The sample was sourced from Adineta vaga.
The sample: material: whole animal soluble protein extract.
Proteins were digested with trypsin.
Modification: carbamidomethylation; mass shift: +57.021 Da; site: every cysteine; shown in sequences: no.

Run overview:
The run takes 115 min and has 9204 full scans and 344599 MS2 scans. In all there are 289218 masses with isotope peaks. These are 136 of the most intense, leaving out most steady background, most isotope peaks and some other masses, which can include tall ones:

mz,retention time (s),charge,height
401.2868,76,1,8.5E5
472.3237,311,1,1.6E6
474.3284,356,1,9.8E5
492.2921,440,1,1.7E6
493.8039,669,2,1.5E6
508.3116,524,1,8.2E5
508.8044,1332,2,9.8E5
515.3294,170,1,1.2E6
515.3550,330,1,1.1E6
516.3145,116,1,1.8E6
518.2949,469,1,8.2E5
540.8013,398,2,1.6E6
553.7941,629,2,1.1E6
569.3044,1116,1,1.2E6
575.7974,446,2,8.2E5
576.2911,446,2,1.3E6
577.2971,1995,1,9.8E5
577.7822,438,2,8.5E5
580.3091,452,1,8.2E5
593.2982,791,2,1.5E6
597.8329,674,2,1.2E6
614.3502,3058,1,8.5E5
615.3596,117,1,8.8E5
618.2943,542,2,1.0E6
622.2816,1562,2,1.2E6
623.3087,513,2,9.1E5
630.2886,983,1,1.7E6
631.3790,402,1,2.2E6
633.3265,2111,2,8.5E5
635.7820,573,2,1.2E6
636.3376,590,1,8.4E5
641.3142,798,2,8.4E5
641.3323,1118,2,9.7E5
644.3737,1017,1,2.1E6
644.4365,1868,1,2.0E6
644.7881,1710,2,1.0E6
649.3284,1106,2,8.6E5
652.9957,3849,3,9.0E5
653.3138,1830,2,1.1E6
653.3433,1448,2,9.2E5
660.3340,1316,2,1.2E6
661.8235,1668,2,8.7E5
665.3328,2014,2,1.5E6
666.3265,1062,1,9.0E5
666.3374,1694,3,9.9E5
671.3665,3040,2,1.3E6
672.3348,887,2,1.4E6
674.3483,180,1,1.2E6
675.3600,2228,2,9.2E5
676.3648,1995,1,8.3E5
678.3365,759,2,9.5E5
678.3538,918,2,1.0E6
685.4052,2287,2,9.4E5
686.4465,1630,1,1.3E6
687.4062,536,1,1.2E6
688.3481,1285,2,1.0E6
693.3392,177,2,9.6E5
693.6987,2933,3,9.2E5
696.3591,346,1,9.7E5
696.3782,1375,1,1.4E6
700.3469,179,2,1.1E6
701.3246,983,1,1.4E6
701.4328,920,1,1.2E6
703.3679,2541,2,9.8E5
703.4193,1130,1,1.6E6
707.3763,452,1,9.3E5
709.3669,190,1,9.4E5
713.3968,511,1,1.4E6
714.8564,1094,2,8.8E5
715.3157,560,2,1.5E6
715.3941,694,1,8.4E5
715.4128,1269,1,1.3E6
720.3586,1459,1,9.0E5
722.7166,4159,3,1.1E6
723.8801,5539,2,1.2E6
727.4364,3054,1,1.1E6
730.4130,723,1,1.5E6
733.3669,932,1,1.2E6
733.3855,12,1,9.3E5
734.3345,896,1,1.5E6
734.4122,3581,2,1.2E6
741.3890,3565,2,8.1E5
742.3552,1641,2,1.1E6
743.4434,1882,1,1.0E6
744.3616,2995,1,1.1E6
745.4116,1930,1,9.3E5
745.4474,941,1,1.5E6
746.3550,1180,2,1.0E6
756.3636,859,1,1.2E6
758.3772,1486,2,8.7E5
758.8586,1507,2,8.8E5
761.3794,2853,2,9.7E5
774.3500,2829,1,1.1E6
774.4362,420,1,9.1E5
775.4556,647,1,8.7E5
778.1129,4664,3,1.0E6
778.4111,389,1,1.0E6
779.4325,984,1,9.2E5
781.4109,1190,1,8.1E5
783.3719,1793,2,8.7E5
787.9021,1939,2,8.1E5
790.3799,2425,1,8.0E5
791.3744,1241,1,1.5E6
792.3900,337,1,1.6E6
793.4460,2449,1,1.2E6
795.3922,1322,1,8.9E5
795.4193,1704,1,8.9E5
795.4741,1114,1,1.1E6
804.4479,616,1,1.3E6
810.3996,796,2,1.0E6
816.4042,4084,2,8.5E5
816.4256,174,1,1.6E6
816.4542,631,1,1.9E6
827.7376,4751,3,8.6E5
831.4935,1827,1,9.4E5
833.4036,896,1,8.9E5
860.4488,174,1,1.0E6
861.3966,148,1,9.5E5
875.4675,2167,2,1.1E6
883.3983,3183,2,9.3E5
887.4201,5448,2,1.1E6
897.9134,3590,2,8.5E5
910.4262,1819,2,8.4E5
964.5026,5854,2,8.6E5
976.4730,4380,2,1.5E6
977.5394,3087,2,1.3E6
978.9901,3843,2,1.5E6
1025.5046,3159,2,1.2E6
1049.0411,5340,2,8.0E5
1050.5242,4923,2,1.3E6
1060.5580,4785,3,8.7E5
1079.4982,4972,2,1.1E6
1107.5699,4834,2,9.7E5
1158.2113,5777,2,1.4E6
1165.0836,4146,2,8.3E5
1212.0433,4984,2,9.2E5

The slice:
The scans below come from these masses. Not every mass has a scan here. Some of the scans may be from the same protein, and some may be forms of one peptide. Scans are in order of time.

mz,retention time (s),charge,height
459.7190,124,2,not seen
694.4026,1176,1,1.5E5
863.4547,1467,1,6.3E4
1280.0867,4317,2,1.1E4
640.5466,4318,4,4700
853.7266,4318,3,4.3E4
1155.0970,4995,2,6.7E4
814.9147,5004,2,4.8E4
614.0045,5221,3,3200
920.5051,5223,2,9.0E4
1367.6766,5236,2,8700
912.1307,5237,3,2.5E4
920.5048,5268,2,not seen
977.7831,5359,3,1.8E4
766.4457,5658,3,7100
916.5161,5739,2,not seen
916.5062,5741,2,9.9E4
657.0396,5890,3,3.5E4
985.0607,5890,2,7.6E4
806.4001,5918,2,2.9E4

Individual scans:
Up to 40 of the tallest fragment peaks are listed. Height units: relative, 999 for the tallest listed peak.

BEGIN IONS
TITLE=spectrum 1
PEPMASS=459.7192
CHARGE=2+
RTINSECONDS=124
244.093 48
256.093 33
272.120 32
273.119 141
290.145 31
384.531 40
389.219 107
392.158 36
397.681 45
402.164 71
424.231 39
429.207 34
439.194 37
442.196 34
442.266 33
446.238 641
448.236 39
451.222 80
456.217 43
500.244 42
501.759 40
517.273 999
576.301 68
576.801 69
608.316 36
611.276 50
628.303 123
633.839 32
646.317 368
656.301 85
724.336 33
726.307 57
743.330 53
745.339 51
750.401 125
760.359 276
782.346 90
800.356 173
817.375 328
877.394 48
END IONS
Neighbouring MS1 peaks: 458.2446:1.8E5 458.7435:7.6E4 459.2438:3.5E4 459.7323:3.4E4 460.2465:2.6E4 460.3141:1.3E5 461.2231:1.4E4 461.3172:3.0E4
Interpretation: TGNEAGVDR (secure)
Source protein: Coatomer subunit gamma (EDS130_LOCUS15192, A0A814HAJ5, Adineta ricciae)
Interpreted peaks: {"244.093": "internal NE", "256.093": "b(3)-NH3", "273.119": "b(3)", "290.145": "y(2)", "389.219": "y(3)", "402.164": "b(4)", "429.207": "y(4)-NH3", "446.238": "y(4)", "500.244": "y(5)-NH3", "517.273": "y(5)", "611.276": "b(7)-H2O", "628.303": "y(6)-H2O", "646.317": "y(6)", "726.307": "b(8)-H2O", "743.330": "y(7)-NH3", "760.359": "y(7)", "800.356": "y(8)-NH3", "817.375": "y(8)"}

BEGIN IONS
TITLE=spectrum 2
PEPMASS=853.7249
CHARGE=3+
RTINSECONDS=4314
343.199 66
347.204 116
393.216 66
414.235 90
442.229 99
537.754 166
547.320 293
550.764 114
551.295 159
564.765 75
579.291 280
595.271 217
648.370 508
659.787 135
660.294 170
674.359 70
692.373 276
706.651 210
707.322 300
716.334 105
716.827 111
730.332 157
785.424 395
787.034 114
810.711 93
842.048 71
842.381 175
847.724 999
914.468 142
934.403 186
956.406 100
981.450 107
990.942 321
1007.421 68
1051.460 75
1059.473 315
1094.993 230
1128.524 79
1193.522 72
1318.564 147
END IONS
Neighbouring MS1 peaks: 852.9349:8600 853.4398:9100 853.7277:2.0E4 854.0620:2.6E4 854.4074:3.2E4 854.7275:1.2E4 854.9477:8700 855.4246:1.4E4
Interpretation: EAGLAHLCEFIEDCEHTSLATR (secure)
Source protein: Coatomer subunit gamma (EDS130_LOCUS15192, A0A814HAJ5, Adineta ricciae)
Interpreted peaks: {"347.204": "y(3)", "393.216": "y(7)++", "414.235": "a(5)", "442.229": "b(5)", "537.754": "y(9)++", "547.320": "y(5)", "551.295": "a(6)", "564.765": "b(10)++", "579.291": "b(6)", "595.271": "y(10)++", "648.370": "y(6)", "659.787": "y(11)++", "660.294": "y(11)++ iso1", "674.359": "b(7)-H2O", "692.373": "b(7)", "707.322": "y(12)-H2O++", "716.334": "y(12)++", "785.424": "y(7)", "787.034": "y(20)+++", "810.711": "y(21)+++", "847.724": "precursor-H2O+++", "914.468": "y(8)", "934.403": "y(15)++", "956.406": "b(16)++", "981.450": "b(9)", "990.942": "y(16)++", "1059.473": "y(17)++", "1094.993": "y(18)++", "1128.524": "b(10)", "1318.564": "y(11)"}

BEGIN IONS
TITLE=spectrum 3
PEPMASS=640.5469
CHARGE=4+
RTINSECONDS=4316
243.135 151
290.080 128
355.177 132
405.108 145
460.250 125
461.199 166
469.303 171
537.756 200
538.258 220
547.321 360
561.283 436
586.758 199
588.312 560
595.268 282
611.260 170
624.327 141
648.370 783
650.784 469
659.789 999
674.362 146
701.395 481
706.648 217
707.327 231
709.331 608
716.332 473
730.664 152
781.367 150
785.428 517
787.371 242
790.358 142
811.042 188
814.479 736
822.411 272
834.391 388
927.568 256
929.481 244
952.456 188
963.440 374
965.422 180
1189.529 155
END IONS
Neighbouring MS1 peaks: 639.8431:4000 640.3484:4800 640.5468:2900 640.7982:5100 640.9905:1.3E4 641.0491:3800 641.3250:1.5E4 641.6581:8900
The same neutral mass as scan 2, in a different charge state and at about the same time. The peaks in common include scan 2's y(5), y(6), y(7), y(9)++, y(10)++, y(11)++ and y(12)++.
Interpretation: EAGLAHLCEFIEDCEHTSLATR (probable)
Source protein: Coatomer subunit gamma (EDS130_LOCUS15192, A0A814HAJ5, Adineta ricciae)
Interpreted peaks: {"243.135": "internal IE", "290.080": "internal CE", "405.108": "internal EDC", "537.756": "y(9)++", "538.258": "y(9)++ iso1", "547.321": "y(5)", "561.283": "b(6)-H2O", "586.758": "y(10)-NH3++", "595.268": "y(10)++", "648.370": "y(6)", "650.784": "y(11)-H2O++", "659.789": "y(11)++", "674.362": "b(7)-H2O", "706.648": "y(17)+++", "707.327": "y(12)-H2O++", "716.332": "y(12)++", "785.428": "y(7)", "834.391": "b(8)-H2O", "963.440": "b(9)-H2O", "1189.529": "y(10)"}

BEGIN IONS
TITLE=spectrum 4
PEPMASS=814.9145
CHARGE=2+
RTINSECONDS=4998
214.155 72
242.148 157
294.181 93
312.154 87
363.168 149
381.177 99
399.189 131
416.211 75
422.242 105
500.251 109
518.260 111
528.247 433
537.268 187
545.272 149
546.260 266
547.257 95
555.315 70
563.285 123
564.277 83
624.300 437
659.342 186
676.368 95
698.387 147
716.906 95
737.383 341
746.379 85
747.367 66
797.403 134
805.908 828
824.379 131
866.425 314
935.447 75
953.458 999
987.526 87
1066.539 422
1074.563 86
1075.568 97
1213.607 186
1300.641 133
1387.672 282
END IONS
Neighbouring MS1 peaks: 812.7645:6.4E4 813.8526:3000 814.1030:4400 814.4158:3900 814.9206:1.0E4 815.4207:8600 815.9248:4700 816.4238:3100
Interpretation: QISSFLSEISDQFK (secure)
Source protein: Coatomer subunit gamma (EDS130_LOCUS15192, A0A814HAJ5, Adineta ricciae)
Interpreted peaks: {"214.155": "a(2)", "242.148": "b(2)", "294.181": "y(2)", "312.154": "b(3)-NH3", "399.189": "b(4)-NH3", "416.211": "b(4)", "422.242": "y(3)", "537.268": "y(4)", "545.272": "b(5)-H2O", "546.260": "b(5)-NH3", "563.285": "b(5)", "624.300": "y(5)", "659.342": "b(6)-NH3", "676.368": "b(6)", "737.383": "y(6)", "746.379": "b(7)-NH3", "805.908": "precursor-H2O++", "866.425": "y(7)", "935.447": "y(8)-H2O", "953.458": "y(8)", "987.526": "b(9)-H2O", "1066.539": "y(9)", "1213.607": "y(10)", "1300.641": "y(11)", "1387.672": "y(12)"}

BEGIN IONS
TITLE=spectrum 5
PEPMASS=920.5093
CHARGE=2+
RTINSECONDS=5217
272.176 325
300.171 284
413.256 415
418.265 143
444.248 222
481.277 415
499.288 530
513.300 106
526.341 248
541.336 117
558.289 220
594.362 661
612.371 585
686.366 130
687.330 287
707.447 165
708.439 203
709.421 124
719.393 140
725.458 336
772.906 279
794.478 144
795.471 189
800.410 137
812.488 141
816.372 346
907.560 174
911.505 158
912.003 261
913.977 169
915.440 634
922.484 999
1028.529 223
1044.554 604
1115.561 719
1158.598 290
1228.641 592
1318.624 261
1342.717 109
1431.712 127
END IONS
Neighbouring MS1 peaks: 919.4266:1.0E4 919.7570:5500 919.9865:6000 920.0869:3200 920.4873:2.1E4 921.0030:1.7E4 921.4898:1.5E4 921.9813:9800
Interpretation: AIVNTIISIVEENPEAK (secure)
Source protein: Coatomer subunit gamma (EDS130_LOCUS15192, A0A814HAJ5, Adineta ricciae)
Interpreted peaks: {"444.248": "y(4)", "481.277": "b(5)-H2O", "499.288": "b(5)", "558.289": "y(5)", "594.362": "b(6)-H2O", "612.371": "b(6)", "687.330": "y(6)", "707.447": "b(7)-H2O", "725.458": "b(7)", "794.478": "b(8)-H2O", "795.471": "b(8)-NH3", "812.488": "b(8)", "816.372": "y(7)", "907.560": "b(9)-H2O", "911.505": "precursor-H2O++", "912.003": "precursor-NH3++", "915.440": "y(8)", "1028.529": "y(9)", "1115.561": "y(10)", "1228.641": "y(11)"}

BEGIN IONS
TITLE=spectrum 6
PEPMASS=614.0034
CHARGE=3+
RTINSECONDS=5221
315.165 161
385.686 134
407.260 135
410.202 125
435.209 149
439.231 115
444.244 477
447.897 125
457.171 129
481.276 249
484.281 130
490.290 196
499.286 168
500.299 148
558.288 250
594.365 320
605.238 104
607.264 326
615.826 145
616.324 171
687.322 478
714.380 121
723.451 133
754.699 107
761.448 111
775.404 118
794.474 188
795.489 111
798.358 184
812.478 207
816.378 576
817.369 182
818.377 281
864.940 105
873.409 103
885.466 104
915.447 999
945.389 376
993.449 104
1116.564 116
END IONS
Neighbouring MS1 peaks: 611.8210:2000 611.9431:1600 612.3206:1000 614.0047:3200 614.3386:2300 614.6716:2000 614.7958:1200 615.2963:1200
The same neutral mass as scan 5, in a different charge state and at about the same time. The peaks in common include scan 5's b(5), b(8), y(4), y(5), y(6), y(7) and y(8).
Interpretation: AIVNTIISIVEENPEAK (probable)
Source protein: Coatomer subunit gamma (EDS130_LOCUS15192, A0A814HAJ5, Adineta ricciae)
Interpreted peaks: {"315.165": "internal VNT", "444.244": "y(4)", "481.276": "b(5)-H2O", "499.286": "b(5)", "558.288": "y(5)", "594.365": "b(6)-H2O", "687.322": "y(6)", "794.474": "b(8)-H2O", "798.358": "y(7)-H2O", "812.478": "b(8)", "816.378": "y(7)", "915.447": "y(8)"}

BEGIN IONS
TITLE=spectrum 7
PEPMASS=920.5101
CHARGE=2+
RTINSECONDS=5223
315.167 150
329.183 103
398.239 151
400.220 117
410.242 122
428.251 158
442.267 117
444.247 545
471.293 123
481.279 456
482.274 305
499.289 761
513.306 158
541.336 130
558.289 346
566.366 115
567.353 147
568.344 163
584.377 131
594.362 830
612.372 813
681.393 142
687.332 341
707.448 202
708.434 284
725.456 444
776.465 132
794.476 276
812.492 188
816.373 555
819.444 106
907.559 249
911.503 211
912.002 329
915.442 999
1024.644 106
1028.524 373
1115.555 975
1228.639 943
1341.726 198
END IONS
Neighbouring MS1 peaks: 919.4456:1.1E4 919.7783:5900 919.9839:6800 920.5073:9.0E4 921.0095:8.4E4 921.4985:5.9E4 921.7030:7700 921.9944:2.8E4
The same precursor as scan 5 and at about the same time. Recurring here: scan 5's y(4), y(5), y(6), y(7), y(8), y(9), y(10) and y(11).
Interpretation: AIVNTIISIVEENPEAK (secure)
Source protein: Coatomer subunit gamma (EDS130_LOCUS15192, A0A814HAJ5, Adineta ricciae)
Interpreted peaks: {"315.167": "internal VNT", "329.183": "y(3)-H2O", "398.239": "b(4)", "428.251": "internal IVNT", "442.267": "internal NTII", "444.247": "y(4)", "471.293": "a(5)", "481.279": "b(5)-H2O", "499.289": "b(5)", "558.289": "y(5)", "584.377": "a(6)", "594.362": "b(6)-H2O", "612.372": "b(6)", "687.332": "y(6)", "707.448": "b(7)-H2O", "708.434": "b(7)-NH3", "725.456": "b(7)", "794.476": "b(8)-H2O", "812.492": "b(8)", "816.373": "y(7)", "819.444": "y(15)-H2O++", "907.559": "b(9)-H2O", "911.503": "precursor-H2O++", "912.002": "precursor-NH3++", "915.442": "y(8)", "1024.644": "b(10)", "1028.524": "y(9)", "1115.555": "y(10)", "1228.639": "y(11)", "1341.726": "y(12)"}

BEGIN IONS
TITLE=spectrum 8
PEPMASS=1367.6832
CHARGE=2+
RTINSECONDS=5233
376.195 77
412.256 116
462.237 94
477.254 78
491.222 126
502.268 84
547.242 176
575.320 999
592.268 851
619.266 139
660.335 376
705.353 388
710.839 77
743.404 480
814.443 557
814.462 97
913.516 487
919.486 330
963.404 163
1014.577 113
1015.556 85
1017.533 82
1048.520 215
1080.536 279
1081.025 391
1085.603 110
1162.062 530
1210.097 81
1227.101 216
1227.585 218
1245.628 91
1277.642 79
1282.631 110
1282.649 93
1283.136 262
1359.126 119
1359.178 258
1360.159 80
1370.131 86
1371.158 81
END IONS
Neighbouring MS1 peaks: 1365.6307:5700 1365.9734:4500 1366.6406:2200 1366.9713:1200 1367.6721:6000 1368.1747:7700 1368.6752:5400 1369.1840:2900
Interpretation: VAIQYPAAVTACNVDLETLITDSNR (secure)
Source protein: Coatomer subunit gamma (EDS130_LOCUS15192, A0A814HAJ5, Adineta ricciae)
Interpreted peaks: {"376.195": "y(3)", "412.256": "b(4)", "491.222": "y(4)", "502.268": "internal IQYP", "575.320": "b(5)", "592.268": "y(5)", "705.353": "y(6)", "743.404": "b(7)", "814.443": "b(8)", "913.516": "b(9)", "919.486": "y(8)", "1048.520": "y(9)", "1080.536": "y(20)++", "1085.603": "b(11)", "1162.062": "y(21)++", "1245.628": "b(12)", "1282.631": "y(23)++", "1283.136": "y(23)++ iso1", "1359.178": "precursor-NH3++"}

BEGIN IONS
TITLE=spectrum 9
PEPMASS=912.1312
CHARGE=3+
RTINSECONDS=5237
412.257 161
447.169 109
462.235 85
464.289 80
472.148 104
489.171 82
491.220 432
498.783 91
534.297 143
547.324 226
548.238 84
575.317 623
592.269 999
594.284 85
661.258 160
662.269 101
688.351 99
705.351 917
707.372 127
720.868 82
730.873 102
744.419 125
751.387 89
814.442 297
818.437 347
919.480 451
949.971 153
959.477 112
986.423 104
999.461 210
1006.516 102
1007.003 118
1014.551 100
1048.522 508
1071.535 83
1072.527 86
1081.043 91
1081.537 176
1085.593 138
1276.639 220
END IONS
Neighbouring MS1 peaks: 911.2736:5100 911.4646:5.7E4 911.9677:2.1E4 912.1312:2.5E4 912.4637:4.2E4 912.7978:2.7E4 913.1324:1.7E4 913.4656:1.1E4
The same neutral mass as scan 8, in a different charge state and at about the same time. Shared peaks include scan 8's b(5), b(8), b(11), y(4), y(5), y(6), y(8) and y(9).
Interpretation: VAIQYPAAVTACNVDLETLITDSNR (secure)
Source protein: Coatomer subunit gamma (EDS130_LOCUS15192, A0A814HAJ5, Adineta ricciae)
Interpreted peaks: {"412.257": "b(4)", "489.171": "internal CNVD", "491.220": "y(4)", "547.324": "a(5)", "575.317": "b(5)", "592.269": "y(5)", "688.351": "y(12)++", "705.351": "y(6)", "814.442": "b(8)", "818.437": "y(7)", "919.480": "y(8)", "1014.551": "b(10)", "1048.522": "y(9)", "1071.535": "y(20)-H2O++", "1085.593": "b(11)", "1276.639": "y(11)"}

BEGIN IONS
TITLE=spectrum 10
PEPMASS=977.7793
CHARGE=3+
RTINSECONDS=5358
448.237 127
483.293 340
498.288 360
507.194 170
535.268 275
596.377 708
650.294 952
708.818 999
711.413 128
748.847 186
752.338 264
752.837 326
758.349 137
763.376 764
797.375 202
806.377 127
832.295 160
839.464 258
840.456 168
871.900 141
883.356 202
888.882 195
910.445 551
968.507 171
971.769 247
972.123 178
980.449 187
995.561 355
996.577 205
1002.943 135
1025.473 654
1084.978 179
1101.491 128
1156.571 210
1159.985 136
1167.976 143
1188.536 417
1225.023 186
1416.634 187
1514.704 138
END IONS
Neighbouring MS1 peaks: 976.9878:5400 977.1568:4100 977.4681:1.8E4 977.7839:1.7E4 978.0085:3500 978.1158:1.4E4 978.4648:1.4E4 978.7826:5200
Interpretation: IAAS(fo)LINEEGEGTDSPMYDFIDSCLR (favoured)
Source protein: Coatomer subunit gamma (EDS130_LOCUS15192, A0A814HAJ5, Adineta ricciae), if the peptide is right
Interpreted peaks: {"448.237": "y(3)", "507.194": "internal PMYD", "535.268": "y(4)", "650.294": "y(5)", "708.818": "y(11)++", "711.413": "b(7)", "752.338": "y(12)++", "752.837": "y(12)++ iso1", "763.376": "y(6)", "840.456": "b(8)", "888.882": "y(15)++", "910.445": "y(7)", "971.769": "precursor-H2O+++", "1025.473": "y(8)", "1167.976": "y(20)++", "1188.536": "y(9)", "1416.634": "y(11)"}

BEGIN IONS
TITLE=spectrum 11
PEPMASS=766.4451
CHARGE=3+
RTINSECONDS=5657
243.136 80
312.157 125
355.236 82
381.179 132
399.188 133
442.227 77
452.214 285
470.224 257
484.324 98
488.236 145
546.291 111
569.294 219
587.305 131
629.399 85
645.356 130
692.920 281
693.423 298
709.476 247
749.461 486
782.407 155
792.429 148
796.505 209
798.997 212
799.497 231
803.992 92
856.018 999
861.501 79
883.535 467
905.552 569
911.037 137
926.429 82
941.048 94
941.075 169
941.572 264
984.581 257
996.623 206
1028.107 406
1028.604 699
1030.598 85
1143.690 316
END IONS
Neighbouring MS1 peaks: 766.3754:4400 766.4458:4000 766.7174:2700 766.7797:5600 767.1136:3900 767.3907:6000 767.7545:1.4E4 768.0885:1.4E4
Interpretation: ELSSAVNVLQLFISSPKPVLR (secure)
Source protein: Coatomer subunit gamma (EDS130_LOCUS15192, A0A814HAJ5, Adineta ricciae)
Interpreted peaks: {"243.136": "b(2)", "312.157": "b(3)-H2O", "355.236": "y(6)++", "399.188": "b(4)-H2O", "470.224": "b(5)-H2O", "484.324": "y(4)", "488.236": "b(5)", "569.294": "b(6)-H2O", "587.305": "b(6)", "692.920": "y(12)++", "693.423": "y(12)++ iso1", "709.476": "y(6)", "749.461": "y(13)++", "782.407": "b(8)-H2O", "796.505": "y(7)", "798.997": "y(14)++", "799.497": "y(14)++ iso1", "856.018": "y(15)++", "883.535": "y(8)", "905.552": "y(16)++", "941.075": "y(17)++", "941.572": "y(17)++ iso1", "984.581": "y(18)++", "996.623": "y(9)", "1028.107": "y(19)++", "1028.604": "y(19)++ iso1", "1143.690": "y(10)"}

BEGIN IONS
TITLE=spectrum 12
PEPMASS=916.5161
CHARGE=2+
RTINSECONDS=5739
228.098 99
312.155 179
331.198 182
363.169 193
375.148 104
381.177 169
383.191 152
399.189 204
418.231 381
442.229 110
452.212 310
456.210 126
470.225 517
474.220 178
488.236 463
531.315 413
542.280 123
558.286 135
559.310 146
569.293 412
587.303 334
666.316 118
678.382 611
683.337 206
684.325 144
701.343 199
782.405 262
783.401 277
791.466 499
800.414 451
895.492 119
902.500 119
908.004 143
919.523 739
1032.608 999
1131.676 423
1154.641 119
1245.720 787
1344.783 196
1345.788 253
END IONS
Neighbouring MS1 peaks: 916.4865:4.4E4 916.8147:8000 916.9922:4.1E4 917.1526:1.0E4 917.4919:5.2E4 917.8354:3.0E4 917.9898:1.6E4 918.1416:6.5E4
Relative to scan 11, the neutral mass is about 465.30 Da lighter. The peaks in common include scan 11's b(5) and b(6). Shifted by that mass: that scan's y(8) to 418.231 (y(4) here), y(9) to 531.315 (y(5) here), y(10) to 678.382 (y(6) here).
Interpretation: ELSSAVNVLQLFISSPK (secure)
Source protein: Coatomer subunit gamma (EDS130_LOCUS15192, A0A814HAJ5, Adineta ricciae)
Interpreted peaks: {"312.155": "b(3)-H2O", "331.198": "y(3)", "399.189": "b(4)-H2O", "418.231": "y(4)", "470.225": "b(5)-H2O", "488.236": "b(5)", "531.315": "y(5)", "559.310": "a(6)", "569.293": "b(6)-H2O", "587.303": "b(6)", "678.382": "y(6)", "683.337": "b(7)-H2O", "684.325": "b(7)-NH3", "701.343": "b(7)", "782.405": "b(8)-H2O", "791.466": "y(7)", "800.414": "b(8)", "895.492": "b(9)-H2O", "902.500": "y(8)-NH3", "908.004": "precursor-NH3++", "919.523": "y(8)", "1032.608": "y(9)", "1131.676": "y(10)", "1154.641": "b(11)", "1245.720": "y(11)", "1344.783": "y(12)", "1345.788": "y(12) iso1"}

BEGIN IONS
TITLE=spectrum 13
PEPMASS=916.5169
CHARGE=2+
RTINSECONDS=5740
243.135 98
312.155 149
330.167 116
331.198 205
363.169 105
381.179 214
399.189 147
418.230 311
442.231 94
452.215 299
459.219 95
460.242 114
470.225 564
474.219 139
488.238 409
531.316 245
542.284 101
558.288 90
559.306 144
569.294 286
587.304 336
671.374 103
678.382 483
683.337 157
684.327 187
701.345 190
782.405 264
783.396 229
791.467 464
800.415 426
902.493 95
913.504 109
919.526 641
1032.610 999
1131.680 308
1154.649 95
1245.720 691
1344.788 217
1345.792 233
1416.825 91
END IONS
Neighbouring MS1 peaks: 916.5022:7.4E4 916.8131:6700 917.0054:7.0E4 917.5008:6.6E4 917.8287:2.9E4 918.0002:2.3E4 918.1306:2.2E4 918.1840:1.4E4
The same precursor as scan 12 and at about the same time. The peaks in common include scan 12's y(5), y(6), y(7), y(8), y(9), y(10), y(11) and y(12).
Interpretation: ELSSAVNVLQLFISSPK (secure)
Source protein: Coatomer subunit gamma (EDS130_LOCUS15192, A0A814HAJ5, Adineta ricciae)
Interpreted peaks: {"243.135": "b(2)", "312.155": "b(3)-H2O", "330.167": "b(3)", "331.198": "y(3)", "399.189": "b(4)-H2O", "418.230": "y(4)", "460.242": "a(5)", "470.225": "b(5)-H2O", "488.238": "b(5)", "531.316": "y(5)", "559.306": "a(6)", "569.294": "b(6)-H2O", "587.304": "b(6)", "678.382": "y(6)", "683.337": "b(7)-H2O", "684.327": "b(7)-NH3", "701.345": "b(7)", "782.405": "b(8)-H2O", "783.396": "b(8)-NH3", "791.467": "y(7)", "800.415": "b(8)", "902.493": "y(8)-NH3", "913.504": "b(9)", "919.526": "y(8)", "1032.610": "y(9)", "1131.680": "y(10)", "1154.649": "b(11)", "1245.720": "y(11)", "1344.788": "y(12)", "1345.792": "y(12) iso1"}

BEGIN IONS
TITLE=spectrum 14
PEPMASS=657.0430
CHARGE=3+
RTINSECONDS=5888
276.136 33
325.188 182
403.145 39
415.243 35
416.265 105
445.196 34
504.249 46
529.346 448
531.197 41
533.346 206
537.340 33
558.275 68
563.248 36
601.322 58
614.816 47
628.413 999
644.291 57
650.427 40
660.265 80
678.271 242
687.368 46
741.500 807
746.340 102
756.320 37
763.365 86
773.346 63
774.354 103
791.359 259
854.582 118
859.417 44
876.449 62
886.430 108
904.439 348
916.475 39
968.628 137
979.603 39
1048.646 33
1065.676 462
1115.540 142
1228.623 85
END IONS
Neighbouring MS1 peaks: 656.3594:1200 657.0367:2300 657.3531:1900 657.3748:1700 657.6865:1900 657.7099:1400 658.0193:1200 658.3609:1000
Interpretation: FGAASEDLLPNILVLLQR (secure)
Source protein: Coatomer subunit gamma (EDS130_LOCUS15192, A0A814HAJ5, Adineta ricciae)
Interpreted peaks: {"276.136": "b(3)", "325.188": "internal LPN", "403.145": "internal ASED", "416.265": "y(3)", "445.196": "internal SEDL", "529.346": "y(4)", "533.346": "y(9)++", "537.340": "internal PNILV", "563.248": "b(6)", "628.413": "y(5)", "650.427": "internal PNILVL", "660.265": "b(7)-H2O", "678.271": "b(7)", "741.500": "y(6)", "763.365": "a(8)", "773.346": "b(8)-H2O", "791.359": "b(8)", "854.582": "y(7)", "876.449": "a(9)", "886.430": "b(9)-H2O", "904.439": "b(9)", "968.628": "y(8)", "1048.646": "y(9)-NH3", "1065.676": "y(9)", "1115.540": "b(11)", "1228.623": "b(12)"}

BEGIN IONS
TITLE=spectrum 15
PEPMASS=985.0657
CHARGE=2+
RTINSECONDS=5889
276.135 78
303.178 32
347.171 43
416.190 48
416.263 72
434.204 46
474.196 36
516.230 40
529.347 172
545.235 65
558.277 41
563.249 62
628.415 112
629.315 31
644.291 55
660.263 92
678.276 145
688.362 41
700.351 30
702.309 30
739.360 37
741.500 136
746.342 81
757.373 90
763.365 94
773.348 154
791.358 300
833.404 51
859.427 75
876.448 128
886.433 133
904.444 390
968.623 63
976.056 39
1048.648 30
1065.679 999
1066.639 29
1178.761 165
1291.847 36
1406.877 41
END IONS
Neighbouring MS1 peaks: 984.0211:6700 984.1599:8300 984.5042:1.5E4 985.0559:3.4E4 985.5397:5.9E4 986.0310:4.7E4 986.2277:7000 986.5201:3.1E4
Same neutral mass as scan 14, at another charge and at about the same time. The peaks in common include that scan's b(8), b(9), y(3), y(4), y(5), y(6), y(8) and y(9).
Interpretation: FGAASEDLLPNILVLLQR (secure)
Source protein: Coatomer subunit gamma (EDS130_LOCUS15192, A0A814HAJ5, Adineta ricciae)
Interpreted peaks: {"276.135": "b(3)", "303.178": "y(2)", "347.171": "b(4)", "416.190": "b(5)-H2O", "416.263": "y(3)", "434.204": "b(5)", "529.347": "y(4)", "545.235": "b(6)-H2O", "563.249": "b(6)", "628.415": "y(5)", "660.263": "b(7)-H2O", "678.276": "b(7)", "741.500": "y(6)", "763.365": "a(8)", "773.348": "b(8)-H2O", "791.358": "b(8)", "876.448": "a(9)", "886.433": "b(9)-H2O", "904.444": "b(9)", "968.623": "y(8)", "976.056": "precursor-H2O++", "1048.648": "y(9)-NH3", "1065.679": "y(9)", "1178.761": "y(10)", "1291.847": "y(11)", "1406.877": "y(12)"}

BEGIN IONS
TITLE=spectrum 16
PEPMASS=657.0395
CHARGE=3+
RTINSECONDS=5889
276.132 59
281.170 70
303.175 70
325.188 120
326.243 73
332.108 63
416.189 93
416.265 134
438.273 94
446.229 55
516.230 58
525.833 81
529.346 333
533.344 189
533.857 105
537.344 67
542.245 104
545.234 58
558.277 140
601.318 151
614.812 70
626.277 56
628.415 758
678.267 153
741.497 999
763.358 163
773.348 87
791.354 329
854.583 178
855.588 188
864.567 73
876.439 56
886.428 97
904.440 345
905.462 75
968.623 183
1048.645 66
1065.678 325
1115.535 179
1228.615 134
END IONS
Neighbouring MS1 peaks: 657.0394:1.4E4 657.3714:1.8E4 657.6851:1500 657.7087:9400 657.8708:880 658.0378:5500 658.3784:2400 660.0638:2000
Same precursor as scan 14 and at about the same time. The peaks in common include scan 14's y(3), y(4), y(5), y(6), y(7), y(8), y(9) and y(9)++.
Interpretation: FGAASEDLLPNILVLLQR (secure)
Source protein: Coatomer subunit gamma (EDS130_LOCUS15192, A0A814HAJ5, Adineta ricciae)
Interpreted peaks: {"276.132": "b(3)", "303.175": "y(2)", "325.188": "internal LPN", "326.243": "internal ILV", "332.108": "internal SED", "416.189": "b(5)-H2O", "416.265": "y(3)", "438.273": "internal LLPN", "529.346": "y(4)", "533.344": "y(9)++", "545.234": "b(6)-H2O", "628.415": "y(5)", "678.267": "b(7)", "741.497": "y(6)", "763.358": "a(8)", "773.348": "b(8)-H2O", "791.354": "b(8)", "854.583": "y(7)", "855.588": "y(7) iso1", "876.439": "a(9)", "886.428": "b(9)-H2O", "904.440": "b(9)", "968.623": "y(8)", "1048.645": "y(9)-NH3", "1065.678": "y(9)", "1115.535": "b(11)", "1228.615": "b(12)"}

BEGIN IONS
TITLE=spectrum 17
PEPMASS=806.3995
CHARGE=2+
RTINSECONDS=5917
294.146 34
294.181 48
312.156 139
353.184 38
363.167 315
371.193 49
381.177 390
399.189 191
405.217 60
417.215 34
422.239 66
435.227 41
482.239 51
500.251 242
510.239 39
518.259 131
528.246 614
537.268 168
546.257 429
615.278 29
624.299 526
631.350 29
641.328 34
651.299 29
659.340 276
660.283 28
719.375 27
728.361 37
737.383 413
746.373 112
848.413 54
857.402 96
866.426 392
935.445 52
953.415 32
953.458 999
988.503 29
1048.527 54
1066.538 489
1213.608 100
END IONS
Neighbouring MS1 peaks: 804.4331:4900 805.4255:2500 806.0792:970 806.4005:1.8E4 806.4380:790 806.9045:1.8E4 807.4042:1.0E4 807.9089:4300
Against scan 4, this peptide measures about 17.03 Da lighter. The peaks in common include scan 4's y(3), y(4), y(5), y(6), y(7), y(8), y(9) and y(10). Shifted by that mass: scan 4's b(4) to 399.189, b(5) to 546.257, b(6) to 659.340.
Interpretation: (pyro)-QISSFLSEISDQFK (secure)
Source protein: Coatomer subunit gamma (EDS130_LOCUS15192, A0A814HAJ5, Adineta ricciae)
Interpreted peaks: {"294.146": "b(3)-H2O", "294.181": "y(2)", "312.156": "b(3)", "371.193": "a(4)", "381.177": "b(4)-H2O", "399.189": "b(4)", "405.217": "y(3)-NH3", "422.239": "y(3)", "435.227": "internal ISSF", "518.259": "a(5)", "528.246": "b(5)-H2O", "537.268": "y(4)", "546.257": "b(5)", "624.299": "y(5)", "641.328": "b(6)-H2O", "659.340": "b(6)", "719.375": "y(6)-H2O", "728.361": "b(7)-H2O", "737.383": "y(6)", "746.373": "b(7)", "848.413": "y(7)-H2O", "857.402": "b(8)-H2O", "866.426": "y(7)", "935.445": "y(8)-H2O", "953.458": "y(8)", "988.503": "b(9)", "1048.527": "y(9)-H2O", "1066.538": "y(9)", "1213.608": "y(10)"}

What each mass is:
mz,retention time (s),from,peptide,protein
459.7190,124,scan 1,TGNEAGVDR,Coatomer subunit gamma (A0A814HAJ5)
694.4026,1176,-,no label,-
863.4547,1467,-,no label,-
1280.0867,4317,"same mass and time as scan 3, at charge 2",EAGLAHLCEFIEDCEHTSLATR,Coatomer subunit gamma (A0A814HAJ5)
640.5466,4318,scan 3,EAGLAHLCEFIEDCEHTSLATR,Coatomer subunit gamma (A0A814HAJ5)
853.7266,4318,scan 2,EAGLAHLCEFIEDCEHTSLATR,Coatomer subunit gamma (A0A814HAJ5)
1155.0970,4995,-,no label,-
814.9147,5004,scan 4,QISSFLSEISDQFK,Coatomer subunit gamma (A0A814HAJ5)
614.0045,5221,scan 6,AIVNTIISIVEENPEAK,Coatomer subunit gamma (A0A814HAJ5)
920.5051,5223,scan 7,AIVNTIISIVEENPEAK,Coatomer subunit gamma (A0A814HAJ5)
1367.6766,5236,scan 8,VAIQYPAAVTACNVDLETLITDSNR,Coatomer subunit gamma (A0A814HAJ5)
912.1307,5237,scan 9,VAIQYPAAVTACNVDLETLITDSNR,Coatomer subunit gamma (A0A814HAJ5)
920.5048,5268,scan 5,AIVNTIISIVEENPEAK,Coatomer subunit gamma (A0A814HAJ5)
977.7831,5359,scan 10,IAAS(fo)LINEEGEGTDSPMYDFIDSCLR (uncertain),"Coatomer subunit gamma (A0A814HAJ5), if the peptide is right"
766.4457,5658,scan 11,ELSSAVNVLQLFISSPKPVLR,Coatomer subunit gamma (A0A814HAJ5)
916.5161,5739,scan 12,ELSSAVNVLQLFISSPK,Coatomer subunit gamma (A0A814HAJ5)
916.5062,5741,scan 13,ELSSAVNVLQLFISSPK,Coatomer subunit gamma (A0A814HAJ5)
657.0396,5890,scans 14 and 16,FGAASEDLLPNILVLLQR,Coatomer subunit gamma (A0A814HAJ5)
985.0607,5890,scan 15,FGAASEDLLPNILVLLQR,Coatomer subunit gamma (A0A814HAJ5)
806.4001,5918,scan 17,(pyro)-QISSFLSEISDQFK,Coatomer subunit gamma (A0A814HAJ5)

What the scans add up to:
- Scans 1, 2, 3, 4, 5, 6, 7, 8, 9, 11, 12, 13, 14, 15, 16 and 17: 8 peptides of Coatomer subunit gamma (EDS130_LOCUS15192, A0A814HAJ5, Adineta ricciae). These scans cover residues 290-310, 320-344, 357-365, 369-382, 422-460 and 504-521 of its 888 residues. Scan 10 may belong here too.